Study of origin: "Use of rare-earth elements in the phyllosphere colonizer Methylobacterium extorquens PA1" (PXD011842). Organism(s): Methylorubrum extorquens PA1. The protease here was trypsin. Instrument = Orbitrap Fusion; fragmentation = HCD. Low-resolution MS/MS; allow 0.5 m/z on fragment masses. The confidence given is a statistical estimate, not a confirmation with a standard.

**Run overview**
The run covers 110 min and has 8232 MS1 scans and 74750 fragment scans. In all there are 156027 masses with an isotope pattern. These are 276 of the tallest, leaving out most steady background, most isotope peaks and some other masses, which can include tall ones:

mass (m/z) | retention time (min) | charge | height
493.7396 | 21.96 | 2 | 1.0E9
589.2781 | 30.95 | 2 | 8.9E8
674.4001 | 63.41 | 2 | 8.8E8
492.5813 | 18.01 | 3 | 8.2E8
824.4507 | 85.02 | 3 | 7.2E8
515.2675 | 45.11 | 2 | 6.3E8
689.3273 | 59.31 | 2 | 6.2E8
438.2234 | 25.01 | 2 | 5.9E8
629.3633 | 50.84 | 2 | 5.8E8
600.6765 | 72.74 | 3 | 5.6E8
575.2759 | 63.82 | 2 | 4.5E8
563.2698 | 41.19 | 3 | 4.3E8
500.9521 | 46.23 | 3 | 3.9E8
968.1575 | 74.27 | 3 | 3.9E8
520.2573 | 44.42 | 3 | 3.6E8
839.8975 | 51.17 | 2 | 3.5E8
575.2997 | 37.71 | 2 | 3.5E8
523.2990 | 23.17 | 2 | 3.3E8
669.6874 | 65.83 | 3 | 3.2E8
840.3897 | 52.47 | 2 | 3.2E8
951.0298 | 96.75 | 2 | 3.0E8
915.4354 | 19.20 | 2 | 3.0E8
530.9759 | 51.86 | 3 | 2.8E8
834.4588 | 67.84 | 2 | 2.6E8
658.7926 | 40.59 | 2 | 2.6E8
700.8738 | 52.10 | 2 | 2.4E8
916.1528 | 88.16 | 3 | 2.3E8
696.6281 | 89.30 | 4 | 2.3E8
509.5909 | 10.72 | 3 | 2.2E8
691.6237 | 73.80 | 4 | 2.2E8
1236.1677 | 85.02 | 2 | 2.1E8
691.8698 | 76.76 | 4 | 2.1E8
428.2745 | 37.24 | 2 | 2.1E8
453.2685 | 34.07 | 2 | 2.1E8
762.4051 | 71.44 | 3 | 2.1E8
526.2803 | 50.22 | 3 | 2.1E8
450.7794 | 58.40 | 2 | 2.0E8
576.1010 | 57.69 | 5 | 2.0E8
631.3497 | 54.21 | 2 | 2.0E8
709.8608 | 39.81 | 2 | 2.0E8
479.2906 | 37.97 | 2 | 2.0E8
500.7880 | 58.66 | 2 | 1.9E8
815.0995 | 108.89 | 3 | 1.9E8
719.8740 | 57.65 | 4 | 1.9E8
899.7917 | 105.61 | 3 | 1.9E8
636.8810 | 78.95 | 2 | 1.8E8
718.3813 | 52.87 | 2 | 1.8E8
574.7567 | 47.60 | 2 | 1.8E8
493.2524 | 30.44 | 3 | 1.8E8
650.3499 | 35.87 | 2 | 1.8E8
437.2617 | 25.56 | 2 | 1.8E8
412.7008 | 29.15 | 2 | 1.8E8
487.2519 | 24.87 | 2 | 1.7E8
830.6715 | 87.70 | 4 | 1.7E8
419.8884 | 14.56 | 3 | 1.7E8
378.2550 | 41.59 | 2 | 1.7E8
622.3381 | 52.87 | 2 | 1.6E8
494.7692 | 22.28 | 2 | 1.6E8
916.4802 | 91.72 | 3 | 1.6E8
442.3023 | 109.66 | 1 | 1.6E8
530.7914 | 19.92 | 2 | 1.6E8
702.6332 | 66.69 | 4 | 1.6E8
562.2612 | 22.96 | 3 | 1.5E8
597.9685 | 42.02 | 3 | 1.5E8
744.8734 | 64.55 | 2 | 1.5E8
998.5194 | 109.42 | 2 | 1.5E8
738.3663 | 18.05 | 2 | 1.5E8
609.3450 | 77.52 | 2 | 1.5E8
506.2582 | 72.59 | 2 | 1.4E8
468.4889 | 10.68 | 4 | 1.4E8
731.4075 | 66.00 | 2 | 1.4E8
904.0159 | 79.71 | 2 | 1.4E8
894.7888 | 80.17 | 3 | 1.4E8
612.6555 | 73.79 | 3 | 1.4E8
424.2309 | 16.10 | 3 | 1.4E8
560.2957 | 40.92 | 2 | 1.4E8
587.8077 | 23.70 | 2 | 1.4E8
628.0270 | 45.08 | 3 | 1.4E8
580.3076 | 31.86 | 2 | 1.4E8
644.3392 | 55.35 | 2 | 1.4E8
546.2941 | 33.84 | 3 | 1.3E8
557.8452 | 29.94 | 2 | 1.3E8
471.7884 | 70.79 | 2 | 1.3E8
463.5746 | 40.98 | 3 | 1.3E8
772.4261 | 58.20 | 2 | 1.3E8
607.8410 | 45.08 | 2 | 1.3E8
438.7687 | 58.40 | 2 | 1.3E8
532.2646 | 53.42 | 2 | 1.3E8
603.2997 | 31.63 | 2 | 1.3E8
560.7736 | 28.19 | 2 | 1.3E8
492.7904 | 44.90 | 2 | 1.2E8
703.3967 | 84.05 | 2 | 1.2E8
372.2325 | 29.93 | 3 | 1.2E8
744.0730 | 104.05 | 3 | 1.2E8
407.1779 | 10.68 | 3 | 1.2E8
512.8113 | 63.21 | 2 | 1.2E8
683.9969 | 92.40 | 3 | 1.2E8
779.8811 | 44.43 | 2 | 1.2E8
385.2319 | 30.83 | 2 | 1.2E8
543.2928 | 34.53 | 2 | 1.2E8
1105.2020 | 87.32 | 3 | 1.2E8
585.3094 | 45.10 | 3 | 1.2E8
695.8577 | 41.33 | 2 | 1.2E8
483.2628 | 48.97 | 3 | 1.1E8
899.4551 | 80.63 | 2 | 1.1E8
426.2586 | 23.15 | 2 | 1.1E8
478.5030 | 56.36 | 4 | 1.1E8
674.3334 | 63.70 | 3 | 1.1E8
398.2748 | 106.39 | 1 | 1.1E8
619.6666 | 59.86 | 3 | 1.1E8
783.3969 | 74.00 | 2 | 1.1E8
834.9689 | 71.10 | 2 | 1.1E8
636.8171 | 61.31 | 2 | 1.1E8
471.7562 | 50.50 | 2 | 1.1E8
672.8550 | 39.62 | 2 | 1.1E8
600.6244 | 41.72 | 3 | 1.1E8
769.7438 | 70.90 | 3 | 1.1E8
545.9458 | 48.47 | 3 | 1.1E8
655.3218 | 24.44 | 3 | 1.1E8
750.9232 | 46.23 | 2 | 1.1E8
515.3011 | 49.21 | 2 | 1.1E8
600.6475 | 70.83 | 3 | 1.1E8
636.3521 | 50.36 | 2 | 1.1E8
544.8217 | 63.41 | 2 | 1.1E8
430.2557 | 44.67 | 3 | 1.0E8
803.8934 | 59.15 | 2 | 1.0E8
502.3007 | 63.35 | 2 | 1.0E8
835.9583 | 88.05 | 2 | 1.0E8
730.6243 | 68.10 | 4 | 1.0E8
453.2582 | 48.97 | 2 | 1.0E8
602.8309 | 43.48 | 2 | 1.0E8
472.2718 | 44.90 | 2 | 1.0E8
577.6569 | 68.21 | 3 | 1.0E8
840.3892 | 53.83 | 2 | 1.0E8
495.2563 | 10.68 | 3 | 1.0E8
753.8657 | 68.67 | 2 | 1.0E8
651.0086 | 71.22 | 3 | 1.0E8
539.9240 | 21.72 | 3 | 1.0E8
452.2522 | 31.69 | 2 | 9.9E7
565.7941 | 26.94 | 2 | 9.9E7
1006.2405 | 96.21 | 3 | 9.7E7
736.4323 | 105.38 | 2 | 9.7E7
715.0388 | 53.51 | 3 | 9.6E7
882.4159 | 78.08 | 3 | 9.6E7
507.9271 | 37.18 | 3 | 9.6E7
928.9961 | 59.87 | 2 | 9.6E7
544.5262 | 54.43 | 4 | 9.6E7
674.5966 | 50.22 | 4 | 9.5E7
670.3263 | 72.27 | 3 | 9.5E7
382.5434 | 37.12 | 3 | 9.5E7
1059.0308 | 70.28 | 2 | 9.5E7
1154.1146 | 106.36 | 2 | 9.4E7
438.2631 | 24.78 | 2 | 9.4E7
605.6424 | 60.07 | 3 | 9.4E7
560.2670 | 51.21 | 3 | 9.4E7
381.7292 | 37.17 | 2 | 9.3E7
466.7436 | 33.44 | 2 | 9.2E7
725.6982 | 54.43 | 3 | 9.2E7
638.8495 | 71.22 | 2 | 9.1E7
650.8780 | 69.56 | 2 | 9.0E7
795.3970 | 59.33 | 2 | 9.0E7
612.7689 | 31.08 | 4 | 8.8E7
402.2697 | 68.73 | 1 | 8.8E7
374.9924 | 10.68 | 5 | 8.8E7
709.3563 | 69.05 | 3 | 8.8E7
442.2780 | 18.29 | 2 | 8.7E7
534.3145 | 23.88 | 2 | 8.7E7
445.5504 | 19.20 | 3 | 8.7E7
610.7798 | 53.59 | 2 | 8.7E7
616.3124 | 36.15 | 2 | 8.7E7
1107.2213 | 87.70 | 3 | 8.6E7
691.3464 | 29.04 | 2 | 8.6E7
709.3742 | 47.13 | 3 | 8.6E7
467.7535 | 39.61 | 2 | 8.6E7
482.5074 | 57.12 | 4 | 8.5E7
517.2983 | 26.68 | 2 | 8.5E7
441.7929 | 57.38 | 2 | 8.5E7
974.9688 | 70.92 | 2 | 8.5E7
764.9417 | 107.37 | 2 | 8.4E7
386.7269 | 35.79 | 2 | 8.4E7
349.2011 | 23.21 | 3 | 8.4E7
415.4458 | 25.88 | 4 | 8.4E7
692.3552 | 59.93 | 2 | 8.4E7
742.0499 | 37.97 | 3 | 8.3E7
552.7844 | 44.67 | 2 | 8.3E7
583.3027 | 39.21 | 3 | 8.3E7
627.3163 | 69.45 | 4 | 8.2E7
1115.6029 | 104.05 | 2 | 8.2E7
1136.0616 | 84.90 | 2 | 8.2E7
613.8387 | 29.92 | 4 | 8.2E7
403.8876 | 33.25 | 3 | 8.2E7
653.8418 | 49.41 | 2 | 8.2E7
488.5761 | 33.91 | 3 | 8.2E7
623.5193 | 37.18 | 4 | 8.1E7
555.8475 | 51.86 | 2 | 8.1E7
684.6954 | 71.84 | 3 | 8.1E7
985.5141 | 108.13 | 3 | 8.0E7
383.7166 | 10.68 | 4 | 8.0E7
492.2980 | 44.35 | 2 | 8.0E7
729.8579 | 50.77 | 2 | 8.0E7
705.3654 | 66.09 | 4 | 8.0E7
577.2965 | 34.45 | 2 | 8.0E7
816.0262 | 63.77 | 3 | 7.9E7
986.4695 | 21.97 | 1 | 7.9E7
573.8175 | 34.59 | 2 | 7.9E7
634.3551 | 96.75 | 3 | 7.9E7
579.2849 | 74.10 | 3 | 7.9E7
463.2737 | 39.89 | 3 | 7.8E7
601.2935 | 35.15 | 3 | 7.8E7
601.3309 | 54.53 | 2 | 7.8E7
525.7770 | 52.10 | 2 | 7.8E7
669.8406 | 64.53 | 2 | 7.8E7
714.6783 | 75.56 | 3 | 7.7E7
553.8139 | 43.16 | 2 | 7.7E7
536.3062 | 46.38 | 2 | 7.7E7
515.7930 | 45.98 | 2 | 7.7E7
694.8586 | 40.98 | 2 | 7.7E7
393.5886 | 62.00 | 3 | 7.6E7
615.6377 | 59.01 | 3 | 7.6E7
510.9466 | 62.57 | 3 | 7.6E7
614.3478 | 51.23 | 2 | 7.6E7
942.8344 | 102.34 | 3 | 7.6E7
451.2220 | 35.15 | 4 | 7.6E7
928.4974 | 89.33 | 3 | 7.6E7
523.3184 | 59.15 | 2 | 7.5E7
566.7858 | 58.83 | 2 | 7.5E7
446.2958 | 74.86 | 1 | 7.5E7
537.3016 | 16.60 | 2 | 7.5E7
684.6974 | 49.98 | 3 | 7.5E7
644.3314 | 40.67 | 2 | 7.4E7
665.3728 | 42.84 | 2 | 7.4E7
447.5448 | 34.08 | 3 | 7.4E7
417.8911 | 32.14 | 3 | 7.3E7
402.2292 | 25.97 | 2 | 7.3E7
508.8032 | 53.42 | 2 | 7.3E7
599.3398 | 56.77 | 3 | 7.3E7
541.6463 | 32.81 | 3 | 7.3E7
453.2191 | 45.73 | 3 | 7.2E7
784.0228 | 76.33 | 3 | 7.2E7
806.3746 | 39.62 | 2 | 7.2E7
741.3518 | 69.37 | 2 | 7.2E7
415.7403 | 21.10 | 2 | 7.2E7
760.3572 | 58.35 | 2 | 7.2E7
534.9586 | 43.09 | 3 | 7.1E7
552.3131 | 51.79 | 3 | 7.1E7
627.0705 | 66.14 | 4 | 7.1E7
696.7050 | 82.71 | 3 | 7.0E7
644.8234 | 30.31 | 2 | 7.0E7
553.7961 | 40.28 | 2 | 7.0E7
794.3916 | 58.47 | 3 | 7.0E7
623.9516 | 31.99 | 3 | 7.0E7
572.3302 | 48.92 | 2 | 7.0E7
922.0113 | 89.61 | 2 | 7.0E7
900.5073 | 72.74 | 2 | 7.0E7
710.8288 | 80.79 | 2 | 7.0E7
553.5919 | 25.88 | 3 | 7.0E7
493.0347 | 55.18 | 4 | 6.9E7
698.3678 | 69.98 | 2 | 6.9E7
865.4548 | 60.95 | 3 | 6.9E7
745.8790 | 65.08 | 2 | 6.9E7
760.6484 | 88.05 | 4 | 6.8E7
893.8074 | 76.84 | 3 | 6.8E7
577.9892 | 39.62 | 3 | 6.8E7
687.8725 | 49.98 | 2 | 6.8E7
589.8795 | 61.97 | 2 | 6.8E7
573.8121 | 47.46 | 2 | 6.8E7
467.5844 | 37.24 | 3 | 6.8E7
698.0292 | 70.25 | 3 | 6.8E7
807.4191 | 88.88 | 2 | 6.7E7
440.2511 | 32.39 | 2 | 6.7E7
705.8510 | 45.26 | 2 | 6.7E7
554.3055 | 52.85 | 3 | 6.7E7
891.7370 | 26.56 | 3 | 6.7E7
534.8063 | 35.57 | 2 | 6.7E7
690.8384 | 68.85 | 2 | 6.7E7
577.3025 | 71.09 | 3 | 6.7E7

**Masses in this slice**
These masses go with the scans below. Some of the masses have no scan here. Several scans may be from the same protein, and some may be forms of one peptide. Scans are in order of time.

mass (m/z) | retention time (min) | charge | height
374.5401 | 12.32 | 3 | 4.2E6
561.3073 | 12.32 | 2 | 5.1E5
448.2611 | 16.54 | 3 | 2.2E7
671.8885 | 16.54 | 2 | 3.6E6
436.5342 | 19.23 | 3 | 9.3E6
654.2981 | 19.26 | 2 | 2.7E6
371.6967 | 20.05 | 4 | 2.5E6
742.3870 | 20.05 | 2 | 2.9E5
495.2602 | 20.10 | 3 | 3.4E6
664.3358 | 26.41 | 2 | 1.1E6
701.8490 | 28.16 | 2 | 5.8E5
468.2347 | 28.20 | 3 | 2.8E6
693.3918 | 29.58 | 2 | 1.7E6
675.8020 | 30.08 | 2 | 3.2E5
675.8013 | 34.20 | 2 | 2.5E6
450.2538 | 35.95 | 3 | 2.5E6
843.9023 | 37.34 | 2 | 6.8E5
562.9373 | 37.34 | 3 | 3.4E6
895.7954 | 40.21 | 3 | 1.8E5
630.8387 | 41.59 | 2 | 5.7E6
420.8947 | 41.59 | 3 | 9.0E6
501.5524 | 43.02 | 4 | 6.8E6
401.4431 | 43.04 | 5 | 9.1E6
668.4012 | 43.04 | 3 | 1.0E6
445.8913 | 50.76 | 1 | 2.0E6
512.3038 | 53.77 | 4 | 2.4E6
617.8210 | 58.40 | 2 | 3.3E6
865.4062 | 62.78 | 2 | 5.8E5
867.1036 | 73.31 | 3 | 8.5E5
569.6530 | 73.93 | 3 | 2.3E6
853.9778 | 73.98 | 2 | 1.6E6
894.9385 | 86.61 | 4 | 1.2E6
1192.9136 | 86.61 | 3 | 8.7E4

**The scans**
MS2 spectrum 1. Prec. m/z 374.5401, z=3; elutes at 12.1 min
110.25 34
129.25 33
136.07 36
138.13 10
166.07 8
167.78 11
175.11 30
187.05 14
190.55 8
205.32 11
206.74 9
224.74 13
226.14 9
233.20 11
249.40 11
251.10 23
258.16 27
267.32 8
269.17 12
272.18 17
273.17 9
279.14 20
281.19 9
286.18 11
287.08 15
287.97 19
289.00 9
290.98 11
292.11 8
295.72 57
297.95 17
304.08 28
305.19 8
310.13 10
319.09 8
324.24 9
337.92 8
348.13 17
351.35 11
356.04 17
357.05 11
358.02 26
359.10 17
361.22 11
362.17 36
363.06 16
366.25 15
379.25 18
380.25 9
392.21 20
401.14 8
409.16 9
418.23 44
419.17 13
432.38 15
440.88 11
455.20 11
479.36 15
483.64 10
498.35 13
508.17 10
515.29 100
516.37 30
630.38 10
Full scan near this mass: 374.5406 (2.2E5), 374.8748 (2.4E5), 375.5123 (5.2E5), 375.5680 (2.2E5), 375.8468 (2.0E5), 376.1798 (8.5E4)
Matches:
1. KIHLDPNER, probability 0.99
Fragment matches:
* 175.11 = y1
* 304.08 = y2
* 418.23 = y3
* 515.29 = y4
* 258.16 = y4++
* 630.38 = y5
* 440.88 = y7++
* 379.25 = b3
* 286.18 = y2-H2O
* 361.22 = b3-H2O
* 110.25 = immonium H
* 419.17 = y3 isotope
* 516.37 = y4 isotope

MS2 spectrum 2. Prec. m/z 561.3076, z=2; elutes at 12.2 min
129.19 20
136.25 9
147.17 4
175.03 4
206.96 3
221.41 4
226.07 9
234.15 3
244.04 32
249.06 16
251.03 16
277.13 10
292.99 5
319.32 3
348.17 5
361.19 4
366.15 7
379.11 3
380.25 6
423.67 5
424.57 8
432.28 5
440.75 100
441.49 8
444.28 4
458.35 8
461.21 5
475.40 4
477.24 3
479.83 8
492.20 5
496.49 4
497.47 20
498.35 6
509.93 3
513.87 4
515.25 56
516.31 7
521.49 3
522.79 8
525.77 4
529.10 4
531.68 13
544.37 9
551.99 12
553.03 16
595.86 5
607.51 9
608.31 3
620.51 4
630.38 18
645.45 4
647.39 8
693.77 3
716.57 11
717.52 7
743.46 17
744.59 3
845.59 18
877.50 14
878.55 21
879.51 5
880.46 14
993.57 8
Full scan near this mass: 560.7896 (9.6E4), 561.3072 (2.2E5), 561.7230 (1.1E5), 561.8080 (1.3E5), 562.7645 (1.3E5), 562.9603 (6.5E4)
The same neutral mass as scan 1, in a different charge state and at about the same time. The peaks in common include scan 1's y4, y5 and y7++.
Matches:
1. KIHLDPNER, probability 0.99
Fragment matches:
* 515.25 = y4
* 630.38 = y5
* 743.46 = y6
* 880.46 = y7
* 440.75 = y7++
* 993.57 = y8
* 497.47 = y8++
* 607.51 = b5
* 475.40 = b4-NH3
* 516.31 = y4 isotope
* 744.59 = y6 isotope

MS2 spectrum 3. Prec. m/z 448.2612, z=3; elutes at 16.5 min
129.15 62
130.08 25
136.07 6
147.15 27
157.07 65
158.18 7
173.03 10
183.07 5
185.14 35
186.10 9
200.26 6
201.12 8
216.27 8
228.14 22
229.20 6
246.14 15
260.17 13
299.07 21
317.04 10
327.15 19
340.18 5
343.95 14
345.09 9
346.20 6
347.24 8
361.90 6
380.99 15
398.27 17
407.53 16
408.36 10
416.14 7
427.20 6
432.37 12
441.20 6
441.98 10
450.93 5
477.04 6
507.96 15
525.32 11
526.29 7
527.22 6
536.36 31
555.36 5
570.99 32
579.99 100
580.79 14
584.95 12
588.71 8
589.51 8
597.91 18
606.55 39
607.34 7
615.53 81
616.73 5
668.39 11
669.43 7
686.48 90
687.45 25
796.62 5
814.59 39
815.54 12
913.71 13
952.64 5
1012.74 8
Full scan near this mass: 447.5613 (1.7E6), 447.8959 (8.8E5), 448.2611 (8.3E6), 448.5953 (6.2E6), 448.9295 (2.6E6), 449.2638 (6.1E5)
Matches:
1. IASGTVKPNQSIK, probability 0.99
Fragment matches:
* 147.15 = y1
* 260.17 = y2
* 347.24 = y3
* 589.51 = y5
* 686.48 = y6
* 343.95 = y6++
* 814.59 = y7
* 913.71 = y8
* 507.96 = y9++
* 536.36 = y10++
* 579.99 = y11++
* 615.53 = y12++
* 185.14 = b2
* 129.15 = y1-H2O
* 796.62 = y7-H2O
* 570.99 = y11-H2O++
* 606.55 = y12-H2O++
* 157.07 = a2
* 687.45 = y6 isotope
* 815.54 = y7 isotope

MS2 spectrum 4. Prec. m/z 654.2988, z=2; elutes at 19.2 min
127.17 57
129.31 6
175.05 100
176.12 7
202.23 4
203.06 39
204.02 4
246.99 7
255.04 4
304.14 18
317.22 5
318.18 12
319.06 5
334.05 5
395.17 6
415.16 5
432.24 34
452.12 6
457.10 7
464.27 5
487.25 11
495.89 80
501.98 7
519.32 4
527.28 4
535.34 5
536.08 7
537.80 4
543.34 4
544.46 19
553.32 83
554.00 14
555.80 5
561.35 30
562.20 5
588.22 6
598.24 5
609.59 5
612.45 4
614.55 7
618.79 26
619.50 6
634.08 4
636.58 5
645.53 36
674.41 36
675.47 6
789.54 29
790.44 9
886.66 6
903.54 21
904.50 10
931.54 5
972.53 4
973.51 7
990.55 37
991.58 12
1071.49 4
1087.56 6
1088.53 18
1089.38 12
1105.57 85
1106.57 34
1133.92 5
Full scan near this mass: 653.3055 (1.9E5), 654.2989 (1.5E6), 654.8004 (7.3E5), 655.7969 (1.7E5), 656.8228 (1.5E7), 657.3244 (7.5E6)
Matches:
1. AMDSNDLEKER, probability 0.99
Fragment matches:
* 304.14 = y2
* 432.24 = y3
* 561.35 = y4
* 674.41 = y5
* 789.54 = y6
* 903.54 = y7
* 990.55 = y8
* 495.89 = y8++
* 1105.57 = y9
* 553.32 = y9++
* 618.79 = y10++
* 203.06 = b2
* 318.18 = b3
* 519.32 = b5
* 543.34 = y4-H2O
* 972.53 = y8-H2O
* 973.51 = y8-NH3
* 1087.56 = y9-H2O
* 1088.53 = y9-NH3
* 175.05 = a2 or y1
* 544.46 = y9-H2O++ or y4-NH3
* 645.53 = prec-H2O++
* 562.20 = y4 isotope
* 675.47 = y5 isotope
* 790.44 = y6 isotope
* 904.50 = y7 isotope
* 991.58 = y8 isotope
* 1089.38 = y9-NH3 isotope
* 1106.57 = y9 isotope

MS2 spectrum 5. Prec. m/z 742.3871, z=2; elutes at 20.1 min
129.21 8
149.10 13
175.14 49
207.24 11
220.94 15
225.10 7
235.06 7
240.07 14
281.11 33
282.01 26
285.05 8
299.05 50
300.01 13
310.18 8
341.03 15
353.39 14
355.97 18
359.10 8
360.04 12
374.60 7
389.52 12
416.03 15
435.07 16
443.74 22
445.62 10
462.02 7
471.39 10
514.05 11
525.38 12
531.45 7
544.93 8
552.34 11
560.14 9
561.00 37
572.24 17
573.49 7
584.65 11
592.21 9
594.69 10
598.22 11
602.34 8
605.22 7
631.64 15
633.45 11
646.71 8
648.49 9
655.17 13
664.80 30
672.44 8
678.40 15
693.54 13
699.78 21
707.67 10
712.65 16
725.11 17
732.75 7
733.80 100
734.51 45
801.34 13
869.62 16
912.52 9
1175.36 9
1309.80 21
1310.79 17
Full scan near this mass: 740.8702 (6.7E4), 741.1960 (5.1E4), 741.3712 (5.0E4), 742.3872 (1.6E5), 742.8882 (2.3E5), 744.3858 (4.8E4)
Matches:
1. AYEAYKGEIAGRR, probability 0.98
Fragment matches:
* 175.14 = y1
* 572.24 = y5
* 443.74 = y8++
* 525.38 = y9++
* 561.00 = y10++
* 235.06 = b2
* 435.07 = b4
* 598.22 = b5
* 912.52 = b8
* 1309.80 = b12
* 207.24 = a2
* 733.80 = prec-H2O++
* 1310.79 = b12 isotope

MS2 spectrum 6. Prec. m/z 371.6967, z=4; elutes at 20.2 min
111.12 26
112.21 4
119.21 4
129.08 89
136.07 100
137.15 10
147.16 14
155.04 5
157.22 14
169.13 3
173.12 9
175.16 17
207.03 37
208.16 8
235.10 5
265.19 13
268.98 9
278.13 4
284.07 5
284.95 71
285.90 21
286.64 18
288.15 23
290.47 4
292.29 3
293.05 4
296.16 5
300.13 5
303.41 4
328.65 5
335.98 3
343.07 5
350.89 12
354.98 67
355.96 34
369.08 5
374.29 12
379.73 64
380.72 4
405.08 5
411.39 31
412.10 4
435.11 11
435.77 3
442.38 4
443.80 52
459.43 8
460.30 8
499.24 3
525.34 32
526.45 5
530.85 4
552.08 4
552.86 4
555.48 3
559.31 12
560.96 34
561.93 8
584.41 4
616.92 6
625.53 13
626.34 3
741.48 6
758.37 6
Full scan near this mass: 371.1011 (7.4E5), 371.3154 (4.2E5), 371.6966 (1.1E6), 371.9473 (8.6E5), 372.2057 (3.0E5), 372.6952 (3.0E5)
Same neutral mass as scan 5, in a different charge state and at about the same time. Shared peaks include scan 5's b2, b4, y1, y8++, y9++ and y10++.
Matches:
1. AYEAYKGEIAGRR, probability 0.99
Fragment matches:
* 175.16 = y1
* 459.43 = y4
* 286.64 = y5++
* 758.37 = y7
* 379.73 = y7++
* 443.80 = y8++
* 525.34 = y9++
* 560.96 = y10++
* 374.29 = y10+++
* 625.53 = y11++
* 235.10 = b2
* 435.11 = b4
* 207.03 = a2
* 350.89 = y9+++ or y6++
* 136.07 = immonium Y

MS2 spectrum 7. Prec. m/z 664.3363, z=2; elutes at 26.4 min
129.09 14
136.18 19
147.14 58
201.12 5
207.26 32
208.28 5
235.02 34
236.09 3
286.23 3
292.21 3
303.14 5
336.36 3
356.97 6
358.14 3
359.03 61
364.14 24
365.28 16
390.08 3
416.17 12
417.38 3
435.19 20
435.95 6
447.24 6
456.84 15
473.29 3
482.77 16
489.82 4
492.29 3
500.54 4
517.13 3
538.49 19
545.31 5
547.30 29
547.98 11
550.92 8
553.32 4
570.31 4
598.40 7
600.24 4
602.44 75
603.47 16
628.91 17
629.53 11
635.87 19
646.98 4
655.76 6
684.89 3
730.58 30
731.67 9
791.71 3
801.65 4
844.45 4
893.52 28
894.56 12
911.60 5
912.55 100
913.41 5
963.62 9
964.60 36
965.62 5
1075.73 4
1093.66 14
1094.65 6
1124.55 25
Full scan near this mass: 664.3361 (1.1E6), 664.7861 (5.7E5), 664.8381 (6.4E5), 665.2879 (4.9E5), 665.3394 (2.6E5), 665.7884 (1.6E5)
Compared with scan 6, the neutral mass is about 156.10 Da lighter. Shared peaks include that scan's b2 and b4. Moved by the same mass, divided by the ion's charge: scan 6's y4 to 303.14 (y3 here), y7 to 602.44 (y6 here), y10++ to 482.77 (y9++ here), y11++ to 547.30 (y10++ here).
Matches:
1. AYEAYKGEIAGR, probability 0.99
Fragment matches:
* 303.14 = y3
* 416.17 = y4
* 545.31 = y5
* 602.44 = y6
* 730.58 = y7
* 893.52 = y8
* 964.60 = y9
* 482.77 = y9++
* 1093.66 = y10
* 547.30 = y10++
* 628.91 = y11++
* 235.02 = b2
* 364.14 = b3
* 435.19 = b4
* 598.40 = b5
* 912.55 = b8
* 456.84 = b8++
* 286.23 = y3-NH3
* 1075.73 = y10-H2O
* 538.49 = y10-H2O++
* 207.26 = a2
* 336.36 = a3
* 570.31 = a5
* 136.18 = immonium Y
* 603.47 = y6 isotope
* 731.67 = y7 isotope
* 894.56 = y8 isotope
* 913.41 = b8 isotope
* 965.62 = y9 isotope
* 1094.65 = y10 isotope

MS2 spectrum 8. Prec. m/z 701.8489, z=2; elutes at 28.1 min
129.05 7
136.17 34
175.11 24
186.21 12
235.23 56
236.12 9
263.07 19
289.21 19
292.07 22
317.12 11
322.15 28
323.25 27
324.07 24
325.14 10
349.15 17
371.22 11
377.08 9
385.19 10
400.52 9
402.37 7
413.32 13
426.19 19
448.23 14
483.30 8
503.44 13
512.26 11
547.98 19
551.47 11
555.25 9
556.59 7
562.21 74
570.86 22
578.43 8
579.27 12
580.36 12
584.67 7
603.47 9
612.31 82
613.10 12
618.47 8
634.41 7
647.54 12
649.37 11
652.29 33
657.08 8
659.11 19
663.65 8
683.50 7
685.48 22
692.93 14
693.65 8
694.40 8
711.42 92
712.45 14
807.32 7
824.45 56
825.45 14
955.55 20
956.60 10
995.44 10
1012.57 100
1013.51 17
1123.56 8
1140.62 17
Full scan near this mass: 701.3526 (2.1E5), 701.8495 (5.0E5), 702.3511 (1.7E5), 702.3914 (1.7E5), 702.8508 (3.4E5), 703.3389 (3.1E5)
Matches:
1. VYQGMIVGEHNR, probability 0.99
Fragment matches:
* 175.11 = y1
* 289.21 = y2
* 426.19 = y3
* 555.25 = y4
* 612.31 = y5
* 711.42 = y6
* 824.45 = y7
* 955.55 = y8
* 1012.57 = y9
* 1140.62 = y10
* 570.86 = y10++
* 652.29 = y11++
* 263.07 = b2
* 448.23 = b4
* 579.27 = b5
* 807.32 = y7-NH3
* 1123.56 = y10-NH3
* 562.21 = b5-NH3
* 235.23 = a2
* 692.93 = prec-H2O++
* 136.17 = immonium Y
* 712.45 = y6 isotope
* 825.45 = y7 isotope
* 956.60 = y8 isotope
* 1013.51 = y9 isotope

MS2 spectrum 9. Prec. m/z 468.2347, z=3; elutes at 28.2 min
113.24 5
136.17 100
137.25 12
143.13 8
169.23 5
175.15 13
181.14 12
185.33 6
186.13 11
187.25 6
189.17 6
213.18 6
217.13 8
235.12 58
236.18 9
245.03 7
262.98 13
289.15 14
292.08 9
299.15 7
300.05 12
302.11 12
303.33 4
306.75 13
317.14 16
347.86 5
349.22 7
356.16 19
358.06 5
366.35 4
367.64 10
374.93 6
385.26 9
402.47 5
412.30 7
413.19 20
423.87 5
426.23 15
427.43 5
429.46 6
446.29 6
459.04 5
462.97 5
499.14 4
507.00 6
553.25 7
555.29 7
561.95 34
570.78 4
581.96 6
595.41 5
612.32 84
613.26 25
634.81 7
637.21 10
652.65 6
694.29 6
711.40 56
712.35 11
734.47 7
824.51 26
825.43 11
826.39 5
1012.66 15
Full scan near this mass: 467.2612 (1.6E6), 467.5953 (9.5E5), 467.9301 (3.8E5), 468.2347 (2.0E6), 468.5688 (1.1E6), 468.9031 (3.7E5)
The same neutral mass as scan 8, in a different charge state and at about the same time. Recurring here: that scan's y2, y3, y4, y5, y6, y7, y9 and y10++.
Matches:
1. VYQGMIVGEHNR, probability 0.99
Fragment matches:
* 175.15 = y1
* 289.15 = y2
* 426.23 = y3
* 555.29 = y4
* 612.32 = y5
* 306.75 = y5++
* 711.40 = y6
* 356.16 = y6++
* 824.51 = y7
* 413.19 = y7++
* 1012.66 = y9
* 507.00 = y9++
* 570.78 = y10++
* 561.95 = y10-H2O++
* 235.12 = a2
* 136.17 = immonium Y
* 427.43 = y3 isotope
* 613.26 = y5 isotope
* 712.35 = y6 isotope
* 825.43 = y7 isotope

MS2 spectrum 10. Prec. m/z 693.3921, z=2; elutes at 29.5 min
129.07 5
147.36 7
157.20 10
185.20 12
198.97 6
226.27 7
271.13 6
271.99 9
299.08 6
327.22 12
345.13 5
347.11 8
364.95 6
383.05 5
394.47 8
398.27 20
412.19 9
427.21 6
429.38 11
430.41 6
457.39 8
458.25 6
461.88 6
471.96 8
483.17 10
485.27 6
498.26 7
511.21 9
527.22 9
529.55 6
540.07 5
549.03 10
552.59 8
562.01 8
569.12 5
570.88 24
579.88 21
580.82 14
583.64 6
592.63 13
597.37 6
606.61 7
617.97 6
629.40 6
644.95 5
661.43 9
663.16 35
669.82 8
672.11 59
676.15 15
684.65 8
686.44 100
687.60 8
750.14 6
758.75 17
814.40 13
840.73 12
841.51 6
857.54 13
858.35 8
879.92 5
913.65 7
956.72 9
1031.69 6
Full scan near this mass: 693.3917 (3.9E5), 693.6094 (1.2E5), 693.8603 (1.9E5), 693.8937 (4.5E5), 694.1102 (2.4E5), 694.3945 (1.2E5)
Compared with scan 3, this peptide measures about 43.01 Da heavier. Shared peaks include scan 3's b2 and y6. Moved by the same mass: scan 3's y7 to 857.54, y8 to 956.72.
Matches:
1. IASGTVK(+43.01)PNQSIK, probability 0.90
Fragment matches:
* 686.44 = y6
* 857.54 = y7
* 429.38 = y7++
* 956.72 = y8
* 185.20 = b2
* 129.07 = y1-H2O
* 457.39 = y4-H2O
* 549.03 = y10-H2O++
* 412.19 = b5-H2O
* 157.20 = a2
* 684.65 = prec-H2O++
* 687.60 = y6 isotope
* 858.35 = y7 isotope

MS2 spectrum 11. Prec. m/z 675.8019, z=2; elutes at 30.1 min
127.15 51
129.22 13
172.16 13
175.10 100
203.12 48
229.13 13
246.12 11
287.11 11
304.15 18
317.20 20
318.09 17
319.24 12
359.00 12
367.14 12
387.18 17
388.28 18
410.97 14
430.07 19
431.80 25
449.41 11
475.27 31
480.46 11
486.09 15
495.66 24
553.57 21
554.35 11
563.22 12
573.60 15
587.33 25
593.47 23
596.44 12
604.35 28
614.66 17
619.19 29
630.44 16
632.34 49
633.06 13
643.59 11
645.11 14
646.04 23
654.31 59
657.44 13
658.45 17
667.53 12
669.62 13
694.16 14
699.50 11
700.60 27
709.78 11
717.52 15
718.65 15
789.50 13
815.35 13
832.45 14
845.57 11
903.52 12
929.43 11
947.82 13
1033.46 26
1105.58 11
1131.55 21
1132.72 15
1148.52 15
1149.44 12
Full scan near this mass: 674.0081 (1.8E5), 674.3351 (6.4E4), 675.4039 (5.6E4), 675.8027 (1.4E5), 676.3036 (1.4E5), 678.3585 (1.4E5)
Compared with scan 4, this peptide measures about 43.01 Da heavier. Shared peaks include that scan's b2, b3 and y2. Shifted by that mass: scan 4's y3 to 475.27, y4 to 604.35, y5 to 717.52, y6 to 832.45, y8 to 1033.46.
Matches:
1. AMDSNDLEK(+43.01)ER, probability 0.90
Fragment matches:
* 304.15 = y2
* 475.27 = y3
* 604.35 = y4
* 717.52 = y5
* 832.45 = y6
* 1033.46 = y8
* 1148.52 = y9
* 203.12 = b2
* 318.09 = b3
* 287.11 = y2-NH3
* 815.35 = y6-NH3
* 929.43 = y7-NH3
* 387.18 = b4-H2O
* 175.10 = y1 or a2
* 1149.44 = y9 isotope

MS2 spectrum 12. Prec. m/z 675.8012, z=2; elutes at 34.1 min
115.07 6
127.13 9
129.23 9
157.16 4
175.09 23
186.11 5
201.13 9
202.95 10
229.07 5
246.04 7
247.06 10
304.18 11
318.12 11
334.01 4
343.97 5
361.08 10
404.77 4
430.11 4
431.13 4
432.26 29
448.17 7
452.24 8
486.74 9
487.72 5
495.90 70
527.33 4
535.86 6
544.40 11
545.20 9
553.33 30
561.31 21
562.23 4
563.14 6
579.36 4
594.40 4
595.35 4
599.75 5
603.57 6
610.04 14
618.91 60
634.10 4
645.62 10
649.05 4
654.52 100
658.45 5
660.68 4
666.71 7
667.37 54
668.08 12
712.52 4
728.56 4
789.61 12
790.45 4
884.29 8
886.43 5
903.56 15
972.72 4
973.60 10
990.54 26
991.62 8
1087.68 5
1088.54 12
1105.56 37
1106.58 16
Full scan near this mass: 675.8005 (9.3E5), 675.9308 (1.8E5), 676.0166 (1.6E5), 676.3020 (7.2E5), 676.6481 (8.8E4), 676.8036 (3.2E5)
Compared with scan 4, this peptide measures about 43.00 Da heavier. Recurring here: that scan's y4, y6, y7, y8, y8++, y9, y9++ and y10++. Moved by the same mass: scan 4's b2 to 246.04, b3 to 361.08, b5 to 562.23.
Matches:
1. (+43.01)-AMDSNDLEKER, probability 0.70
2. anything else, probability 0.30
Fragment matches:
* 175.09 = y1
* 304.18 = y2
* 432.26 = y3
* 561.31 = y4
* 789.61 = y6
* 903.56 = y7
* 452.24 = y7++
* 990.54 = y8
* 495.90 = y8++
* 1105.56 = y9
* 553.33 = y9++
* 618.91 = y10++
* 115.07 = b1
* 246.04 = b2
* 361.08 = b3
* 448.17 = b4
* 562.23 = b5
* 157.16 = y1-H2O
* 886.43 = y7-NH3
* 486.74 = y8-H2O++
* 1088.54 = y9-NH3
* 610.04 = y10-H2O++
* 229.07 = b2-NH3
* 430.11 = b4-H2O
* 431.13 = b4-NH3
* 991.62 = y8 isotope
* 1106.58 = y9 isotope

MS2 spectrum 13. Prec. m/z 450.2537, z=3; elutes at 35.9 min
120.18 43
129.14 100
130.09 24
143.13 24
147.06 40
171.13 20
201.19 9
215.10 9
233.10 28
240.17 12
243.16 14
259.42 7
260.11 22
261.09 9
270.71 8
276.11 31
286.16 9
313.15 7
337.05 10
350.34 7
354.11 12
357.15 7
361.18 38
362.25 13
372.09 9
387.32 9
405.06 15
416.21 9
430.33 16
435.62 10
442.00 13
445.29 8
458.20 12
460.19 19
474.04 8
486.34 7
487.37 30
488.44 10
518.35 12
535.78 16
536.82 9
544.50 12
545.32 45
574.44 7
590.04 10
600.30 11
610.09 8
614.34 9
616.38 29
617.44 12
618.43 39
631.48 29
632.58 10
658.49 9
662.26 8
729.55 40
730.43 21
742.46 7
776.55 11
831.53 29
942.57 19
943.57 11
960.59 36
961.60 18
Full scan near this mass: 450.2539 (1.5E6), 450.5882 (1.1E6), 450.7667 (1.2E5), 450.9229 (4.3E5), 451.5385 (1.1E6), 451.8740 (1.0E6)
Matches:
1. LFKEAEGNVTLK, probability 0.99
Fragment matches:
* 147.06 = y1
* 260.11 = y2
* 361.18 = y3
* 460.19 = y4
* 574.44 = y5
* 631.48 = y6
* 831.53 = y8
* 416.21 = y8++
* 960.59 = y9
* 618.43 = y11++
* 518.35 = b4
* 445.29 = b8++
* 129.14 = y1-H2O
* 742.46 = y7-H2O
* 233.10 = a2
* 243.16 = y2-NH3 or b2-H2O
* 120.18 = immonium F
* 362.25 = y3 isotope
* 632.58 = y6 isotope
* 961.60 = y9 isotope

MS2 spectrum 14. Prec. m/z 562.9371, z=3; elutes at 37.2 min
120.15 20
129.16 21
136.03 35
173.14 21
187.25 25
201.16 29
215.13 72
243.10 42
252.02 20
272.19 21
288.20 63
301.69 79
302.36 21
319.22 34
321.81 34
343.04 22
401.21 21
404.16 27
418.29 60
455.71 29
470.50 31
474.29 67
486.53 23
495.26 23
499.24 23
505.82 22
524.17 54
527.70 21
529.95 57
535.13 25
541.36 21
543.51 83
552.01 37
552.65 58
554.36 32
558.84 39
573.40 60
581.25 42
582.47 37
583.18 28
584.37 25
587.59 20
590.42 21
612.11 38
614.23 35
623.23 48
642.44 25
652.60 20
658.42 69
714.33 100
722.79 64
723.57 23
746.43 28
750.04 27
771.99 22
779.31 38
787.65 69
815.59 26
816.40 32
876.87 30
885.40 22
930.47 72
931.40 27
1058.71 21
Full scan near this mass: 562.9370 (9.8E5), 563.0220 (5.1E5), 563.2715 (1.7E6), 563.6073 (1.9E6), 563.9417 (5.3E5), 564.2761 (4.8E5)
Matches:
1. IEEAADKDSFYVSGR, probability 0.99
Fragment matches:
* 319.22 = y3
* 418.29 = y4
* 581.25 = y5
* 815.59 = y7
* 930.47 = y8
* 1058.71 = y9
* 529.95 = y9++
* 587.59 = y10++
* 623.23 = y11++
* 658.42 = y12++
* 722.79 = y13++
* 787.65 = y14++
* 243.10 = b2
* 401.21 = y4-NH3
* 215.13 = a2
* 120.15 = immonium F
* 136.03 = immonium Y
* 931.40 = y8 isotope

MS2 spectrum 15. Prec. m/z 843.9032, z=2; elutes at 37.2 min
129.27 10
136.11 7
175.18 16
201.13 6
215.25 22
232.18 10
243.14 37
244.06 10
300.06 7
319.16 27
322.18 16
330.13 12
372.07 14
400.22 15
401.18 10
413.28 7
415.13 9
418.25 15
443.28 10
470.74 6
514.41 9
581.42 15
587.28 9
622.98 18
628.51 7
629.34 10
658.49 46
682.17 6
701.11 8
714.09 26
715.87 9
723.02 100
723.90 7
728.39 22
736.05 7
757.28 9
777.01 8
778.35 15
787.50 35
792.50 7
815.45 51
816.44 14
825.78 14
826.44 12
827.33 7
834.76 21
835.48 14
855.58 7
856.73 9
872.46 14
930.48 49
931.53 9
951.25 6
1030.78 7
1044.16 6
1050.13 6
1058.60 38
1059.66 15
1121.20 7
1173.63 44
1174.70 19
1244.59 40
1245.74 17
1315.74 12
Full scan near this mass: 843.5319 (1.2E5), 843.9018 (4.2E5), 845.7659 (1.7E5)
Same neutral mass as scan 14, in a different charge state and at about the same time. Recurring here: scan 14's y7, y8, y9, y10++, y11++, y12++, y13++ and y14++.
Matches:
1. IEEAADKDSFYVSGR, probability 0.99
Fragment matches:
* 175.18 = y1
* 232.18 = y2
* 319.16 = y3
* 418.25 = y4
* 581.42 = y5
* 728.39 = y6
* 815.45 = y7
* 930.48 = y8
* 1058.60 = y9
* 1173.63 = y10
* 587.28 = y10++
* 1244.59 = y11
* 622.98 = y11++
* 1315.74 = y12
* 658.49 = y12++
* 723.02 = y13++
* 787.50 = y14++
* 243.14 = b2
* 372.07 = b3
* 443.28 = b4
* 514.41 = b5
* 629.34 = b6
* 872.46 = b8
* 400.22 = y4-H2O
* 778.35 = y14-H2O++
* 215.25 = a2 or y2-NH3
* 834.76 = prec-H2O++
* 136.11 = immonium Y
* 816.44 = y7 isotope
* 931.53 = y8 isotope
* 1059.66 = y9 isotope
* 1174.70 = y10 isotope
* 1245.74 = y11 isotope

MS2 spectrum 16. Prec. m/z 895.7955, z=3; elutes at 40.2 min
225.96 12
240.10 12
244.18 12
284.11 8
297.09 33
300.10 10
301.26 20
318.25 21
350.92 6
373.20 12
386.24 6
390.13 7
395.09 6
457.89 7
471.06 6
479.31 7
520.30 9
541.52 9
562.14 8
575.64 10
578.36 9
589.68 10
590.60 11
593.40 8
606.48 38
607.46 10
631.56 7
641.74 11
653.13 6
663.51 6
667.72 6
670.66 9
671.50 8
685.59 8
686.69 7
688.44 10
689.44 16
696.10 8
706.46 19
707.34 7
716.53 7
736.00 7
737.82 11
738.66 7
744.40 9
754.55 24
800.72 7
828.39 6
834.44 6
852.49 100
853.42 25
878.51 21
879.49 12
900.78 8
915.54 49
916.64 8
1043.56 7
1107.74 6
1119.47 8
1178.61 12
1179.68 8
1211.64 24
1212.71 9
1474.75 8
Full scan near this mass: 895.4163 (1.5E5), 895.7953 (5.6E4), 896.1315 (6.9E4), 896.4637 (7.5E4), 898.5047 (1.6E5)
Matches: no peptide assigned

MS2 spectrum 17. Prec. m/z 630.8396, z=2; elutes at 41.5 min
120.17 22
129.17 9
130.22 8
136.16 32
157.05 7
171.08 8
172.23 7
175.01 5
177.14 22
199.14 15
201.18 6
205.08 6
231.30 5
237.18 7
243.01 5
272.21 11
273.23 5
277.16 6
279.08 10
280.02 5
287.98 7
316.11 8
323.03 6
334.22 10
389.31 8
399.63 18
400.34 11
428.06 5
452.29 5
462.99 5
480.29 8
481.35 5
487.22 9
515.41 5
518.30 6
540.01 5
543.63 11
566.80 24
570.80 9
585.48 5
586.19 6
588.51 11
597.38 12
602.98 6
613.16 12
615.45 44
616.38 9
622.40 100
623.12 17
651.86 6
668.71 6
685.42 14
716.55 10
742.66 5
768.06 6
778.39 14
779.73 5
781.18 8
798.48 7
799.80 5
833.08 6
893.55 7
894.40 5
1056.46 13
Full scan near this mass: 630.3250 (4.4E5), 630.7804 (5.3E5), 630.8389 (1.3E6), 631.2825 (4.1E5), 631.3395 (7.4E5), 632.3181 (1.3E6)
Matches:
1. EGFEIAVSRPR, probability 0.99
Fragment matches:
* 175.01 = y1
* 272.21 = y2
* 515.41 = y4
* 685.42 = y6
* 798.48 = y7
* 399.63 = y7++
* 566.80 = y10++
* 334.22 = b3
* 157.05 = y1-H2O
* 597.38 = y5-NH3
* 316.11 = b3-H2O
* 120.17 = immonium F

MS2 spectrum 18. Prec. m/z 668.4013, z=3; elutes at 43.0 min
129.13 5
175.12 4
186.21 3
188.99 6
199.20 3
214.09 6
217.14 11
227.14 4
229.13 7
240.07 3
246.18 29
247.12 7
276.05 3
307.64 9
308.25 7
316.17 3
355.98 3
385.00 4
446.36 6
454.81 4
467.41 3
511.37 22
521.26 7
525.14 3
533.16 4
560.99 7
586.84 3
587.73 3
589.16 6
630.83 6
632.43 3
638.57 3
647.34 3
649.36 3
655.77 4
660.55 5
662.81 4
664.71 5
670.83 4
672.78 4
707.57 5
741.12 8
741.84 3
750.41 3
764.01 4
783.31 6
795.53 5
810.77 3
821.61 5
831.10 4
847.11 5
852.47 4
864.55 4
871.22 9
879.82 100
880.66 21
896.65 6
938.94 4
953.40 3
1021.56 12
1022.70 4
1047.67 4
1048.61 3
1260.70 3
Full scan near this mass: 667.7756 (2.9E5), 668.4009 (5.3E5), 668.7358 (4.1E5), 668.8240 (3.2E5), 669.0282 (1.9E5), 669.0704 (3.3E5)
Matches:
1. IGLRPIVAINKVDRPDAR, probability 0.90
Fragment matches:
* 175.12 = y1
* 246.18 = y2
* 307.64 = y5++
* 467.41 = b9++
* 1047.67 = b10
* 879.82 = b16++
* 229.13 = y2-NH3
* 632.43 = b6-H2O
* 1048.61 = b10 isotope

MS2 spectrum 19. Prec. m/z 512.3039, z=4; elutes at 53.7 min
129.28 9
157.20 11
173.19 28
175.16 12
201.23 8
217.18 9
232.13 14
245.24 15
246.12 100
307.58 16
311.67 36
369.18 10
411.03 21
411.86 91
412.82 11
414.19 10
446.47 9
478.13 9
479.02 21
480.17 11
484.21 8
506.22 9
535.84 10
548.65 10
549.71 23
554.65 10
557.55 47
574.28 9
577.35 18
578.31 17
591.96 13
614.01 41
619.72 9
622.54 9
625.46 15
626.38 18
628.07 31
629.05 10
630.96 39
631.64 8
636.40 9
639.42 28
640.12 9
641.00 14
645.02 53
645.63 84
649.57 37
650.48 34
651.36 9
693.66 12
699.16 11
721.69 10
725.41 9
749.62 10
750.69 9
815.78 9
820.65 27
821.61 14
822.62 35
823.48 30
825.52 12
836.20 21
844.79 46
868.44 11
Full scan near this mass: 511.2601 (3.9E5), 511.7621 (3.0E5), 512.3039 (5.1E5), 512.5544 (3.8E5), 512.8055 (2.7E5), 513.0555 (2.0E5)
Matches:
1. IGLRPIVAINK(+43.01)VDRPDAR, probability 0.45
2. (+43.01)-IGLRPIVAINKVDRPDAR, probability 0.20
3. anything else, probability 0.35
Localization is not certain.
Fragment matches for the leading candidate:
* 175.16 = y1
* 246.12 = y2
* 557.55 = y9++
* 614.01 = y10++
* 649.57 = y11++
* 699.16 = y12++
* 645.02 = y17+++
* 749.62 = b7
* 820.65 = b8
* 411.03 = b8++
* 821.61 = b8 isotope

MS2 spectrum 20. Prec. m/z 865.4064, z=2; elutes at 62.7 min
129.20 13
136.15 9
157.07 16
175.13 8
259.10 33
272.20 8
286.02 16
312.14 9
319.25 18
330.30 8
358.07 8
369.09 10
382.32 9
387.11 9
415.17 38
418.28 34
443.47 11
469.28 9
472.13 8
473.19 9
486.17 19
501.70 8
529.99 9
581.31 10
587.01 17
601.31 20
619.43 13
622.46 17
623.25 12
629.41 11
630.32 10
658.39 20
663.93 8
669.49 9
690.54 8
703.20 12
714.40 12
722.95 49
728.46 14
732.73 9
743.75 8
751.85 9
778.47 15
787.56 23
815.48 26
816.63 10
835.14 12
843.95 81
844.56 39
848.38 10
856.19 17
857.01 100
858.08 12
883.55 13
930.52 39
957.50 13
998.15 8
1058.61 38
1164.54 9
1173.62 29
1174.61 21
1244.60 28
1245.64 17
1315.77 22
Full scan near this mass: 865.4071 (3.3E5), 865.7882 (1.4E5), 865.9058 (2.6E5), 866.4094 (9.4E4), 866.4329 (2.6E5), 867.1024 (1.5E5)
Relative to scan 15, this peptide measures about 43.01 Da heavier. The peaks in common include scan 15's y8, y9, y10, y11, y12, y12++, y13++ and y14++. Moved by the same mass: that scan's b3 to 415.17, b4 to 486.17.
Matches:
1. (+43.01)-IEEAADKDSFYVSGR, probability 0.85
2. anything else, probability 0.15
Fragment matches:
* 175.13 = y1
* 319.25 = y3
* 418.28 = y4
* 581.31 = y5
* 728.46 = y6
* 815.48 = y7
* 930.52 = y8
* 1058.61 = y9
* 529.99 = y9++
* 1173.62 = y10
* 1244.60 = y11
* 1315.77 = y12
* 658.39 = y12++
* 722.95 = y13++
* 787.56 = y14++
* 157.07 = b1
* 415.17 = b3
* 486.17 = b4
* 501.70 = b9++
* 129.20 = a1
* 778.47 = b14++ or y14-H2O++
* 136.15 = immonium Y
* 816.63 = y7 isotope
* 1174.61 = y10 isotope
* 1245.64 = y11 isotope

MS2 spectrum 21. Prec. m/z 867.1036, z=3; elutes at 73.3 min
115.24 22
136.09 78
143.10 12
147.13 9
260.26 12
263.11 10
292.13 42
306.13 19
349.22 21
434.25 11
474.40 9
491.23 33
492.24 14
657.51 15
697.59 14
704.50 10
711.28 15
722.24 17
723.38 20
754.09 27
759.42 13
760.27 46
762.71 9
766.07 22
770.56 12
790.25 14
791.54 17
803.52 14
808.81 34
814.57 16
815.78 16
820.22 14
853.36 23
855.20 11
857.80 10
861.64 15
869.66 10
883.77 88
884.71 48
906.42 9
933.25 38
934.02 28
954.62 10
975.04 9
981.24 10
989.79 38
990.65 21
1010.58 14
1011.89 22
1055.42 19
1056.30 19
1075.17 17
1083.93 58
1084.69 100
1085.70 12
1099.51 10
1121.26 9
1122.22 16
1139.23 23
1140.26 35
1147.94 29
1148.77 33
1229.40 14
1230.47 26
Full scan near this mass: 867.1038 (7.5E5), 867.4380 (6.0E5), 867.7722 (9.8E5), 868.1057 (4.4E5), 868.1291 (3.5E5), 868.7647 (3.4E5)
Matches:
1. (+43.01)-VYQGMIVGEHNRENDLEVNVLK, probability 0.85
2. anything else, probability 0.15
Fragment matches:
* 147.13 = y1
* 260.26 = y2
* 814.57 = y7
* 722.24 = y12++
* 855.20 = y14++
* 883.77 = y15++
* 933.25 = y16++
* 989.79 = y17++
* 1083.93 = y19++
* 1147.94 = y20++
* 1229.40 = y21++
* 143.10 = b1
* 306.13 = b2
* 434.25 = b3
* 491.23 = b4
* 1121.26 = b19++
* 136.09 = immonium Y
* 492.24 = b4 isotope

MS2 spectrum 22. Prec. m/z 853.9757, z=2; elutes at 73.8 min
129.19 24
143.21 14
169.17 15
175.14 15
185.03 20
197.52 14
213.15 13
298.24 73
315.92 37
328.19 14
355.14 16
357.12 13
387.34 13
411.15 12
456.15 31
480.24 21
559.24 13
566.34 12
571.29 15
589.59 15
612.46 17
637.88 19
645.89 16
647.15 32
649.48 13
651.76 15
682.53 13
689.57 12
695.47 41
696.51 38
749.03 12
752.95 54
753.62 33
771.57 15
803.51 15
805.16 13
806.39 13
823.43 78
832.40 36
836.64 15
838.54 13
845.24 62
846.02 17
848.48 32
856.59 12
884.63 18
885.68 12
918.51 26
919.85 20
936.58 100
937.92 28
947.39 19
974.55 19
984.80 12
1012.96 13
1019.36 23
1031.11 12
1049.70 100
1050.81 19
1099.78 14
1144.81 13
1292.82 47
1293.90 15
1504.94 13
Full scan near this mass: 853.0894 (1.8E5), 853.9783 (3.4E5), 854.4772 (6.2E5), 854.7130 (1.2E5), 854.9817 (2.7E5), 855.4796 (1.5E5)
Matches:
1. TTLVDKLLQQSGTFR, probability 0.99
Fragment matches:
* 480.24 = y4
* 695.47 = y6
* 823.43 = y7
* 936.58 = y8
* 1049.70 = y9
* 589.59 = y10++
* 1292.82 = y11
* 647.15 = y11++
* 1504.94 = y13
* 752.95 = y13++
* 803.51 = y14++
* 771.57 = b7
* 884.63 = b8
* 918.51 = y8-H2O
* 185.03 = b2-H2O
* 298.24 = b3-H2O
* 387.34 = a4
* 175.14 = y1 or a2
* 845.24 = prec-H2O++
* 885.68 = b8 isotope
* 1050.81 = y9 isotope
* 1293.90 = y11 isotope

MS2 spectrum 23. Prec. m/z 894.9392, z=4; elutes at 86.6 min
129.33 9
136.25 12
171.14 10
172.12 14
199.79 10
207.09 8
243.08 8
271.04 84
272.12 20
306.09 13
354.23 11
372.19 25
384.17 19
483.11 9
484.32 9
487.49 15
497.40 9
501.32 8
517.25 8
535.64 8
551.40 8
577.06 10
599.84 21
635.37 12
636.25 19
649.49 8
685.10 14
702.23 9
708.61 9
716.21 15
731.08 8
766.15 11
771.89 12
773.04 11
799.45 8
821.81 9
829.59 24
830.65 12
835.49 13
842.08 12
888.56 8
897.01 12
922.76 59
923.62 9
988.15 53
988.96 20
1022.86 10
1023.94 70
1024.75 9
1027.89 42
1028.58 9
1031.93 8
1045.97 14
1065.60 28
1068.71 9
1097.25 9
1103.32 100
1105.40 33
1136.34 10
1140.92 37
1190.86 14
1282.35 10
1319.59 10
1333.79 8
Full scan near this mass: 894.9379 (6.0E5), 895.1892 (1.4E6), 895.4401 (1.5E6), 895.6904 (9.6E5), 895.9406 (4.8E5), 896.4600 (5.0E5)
Matches:
1. NGVLISNDKGEAVAYAMWNLEDRGPMMIEPGAK, probability 0.99
Fragment matches:
* 372.19 = y4
* 501.32 = y5
* 487.49 = y9++
* 829.59 = y15++
* 922.76 = y16++
* 988.15 = y17++
* 1023.94 = y18++
* 1105.40 = y19++
* 1140.92 = y20++
* 1027.89 = y28+++
* 1103.32 = y30+++
* 172.12 = b2
* 271.04 = b3
* 384.17 = b4
* 497.40 = b5
* 599.84 = b12++
* 649.49 = b13++
* 685.10 = b14++
* 354.23 = y4-H2O
* 731.08 = y19-H2O+++
* 243.08 = a3

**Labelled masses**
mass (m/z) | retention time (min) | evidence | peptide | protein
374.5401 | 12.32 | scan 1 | KIHLDPNER | typA
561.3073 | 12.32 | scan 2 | KIHLDPNER | typA
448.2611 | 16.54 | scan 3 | IASGTVKPNQSIK | typA
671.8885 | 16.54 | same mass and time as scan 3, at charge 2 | IASGTVKPNQSIK | typA
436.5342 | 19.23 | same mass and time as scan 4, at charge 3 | AMDSNDLEKER | typA
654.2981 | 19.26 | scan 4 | AMDSNDLEKER | typA
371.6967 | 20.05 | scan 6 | AYEAYKGEIAGRR | typA
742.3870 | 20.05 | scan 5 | AYEAYKGEIAGRR | typA
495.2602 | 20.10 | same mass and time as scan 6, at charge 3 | AYEAYKGEIAGRR | typA
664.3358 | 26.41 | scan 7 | AYEAYKGEIAGR | typA
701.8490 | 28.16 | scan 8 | VYQGMIVGEHNR | typA
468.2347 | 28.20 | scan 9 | VYQGMIVGEHNR | typA
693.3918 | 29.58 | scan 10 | IASGTVK(+43.01)PNQSIK | typA
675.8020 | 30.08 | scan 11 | AMDSNDLEK(+43.01)ER | typA
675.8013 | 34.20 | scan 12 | (+43.01)-AMDSNDLEKER (uncertain) | typA, if the peptide is right
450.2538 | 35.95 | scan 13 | LFKEAEGNVTLK | typA
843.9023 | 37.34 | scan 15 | IEEAADKDSFYVSGR | typA
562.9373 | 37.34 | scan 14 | IEEAADKDSFYVSGR | typA
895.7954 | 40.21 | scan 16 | unassigned | -
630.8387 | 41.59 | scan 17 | EGFEIAVSRPR | typA
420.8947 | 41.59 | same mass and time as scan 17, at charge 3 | EGFEIAVSRPR | typA
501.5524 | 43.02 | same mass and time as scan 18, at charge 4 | IGLRPIVAINKVDRPDAR | typA
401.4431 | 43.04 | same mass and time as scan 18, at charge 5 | IGLRPIVAINKVDRPDAR | typA
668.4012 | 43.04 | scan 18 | IGLRPIVAINKVDRPDAR | typA
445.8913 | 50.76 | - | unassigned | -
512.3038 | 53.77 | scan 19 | IGLRPIVAINK(+43.01)VDRPDAR (only a guess) | typA, if the peptide is right
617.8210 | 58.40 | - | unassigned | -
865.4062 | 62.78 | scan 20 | (+43.01)-IEEAADKDSFYVSGR | typA
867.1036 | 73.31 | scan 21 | (+43.01)-VYQGMIVGEHNRENDLEVNVLK | typA
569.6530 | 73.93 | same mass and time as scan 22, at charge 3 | TTLVDKLLQQSGTFR | typA
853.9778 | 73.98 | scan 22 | TTLVDKLLQQSGTFR | typA
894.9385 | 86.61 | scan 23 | NGVLISNDKGEAVAYAMWNLEDRGPMMIEPGAK | typA
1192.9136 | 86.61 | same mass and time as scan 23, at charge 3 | NGVLISNDKGEAVAYAMWNLEDRGPMMIEPGAK | typA

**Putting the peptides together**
- Scans 1, 2, 3, 4, 5, 6, 7, 8, 9, 10, 11, 13, 14, 15, 17, 18, 20, 21, 22 and 23: 13 peptides of Large ribosomal subunit assembly factor BipA (typA, A0A1S1P7R4, Methylorubrum extorquens). These scans cover residues 17-31, 40-50, 117-134, 224-236, 334-360, 375-385, 471-538 and 588-596 of its 608 residues. Scans 12 and 19 may belong here too.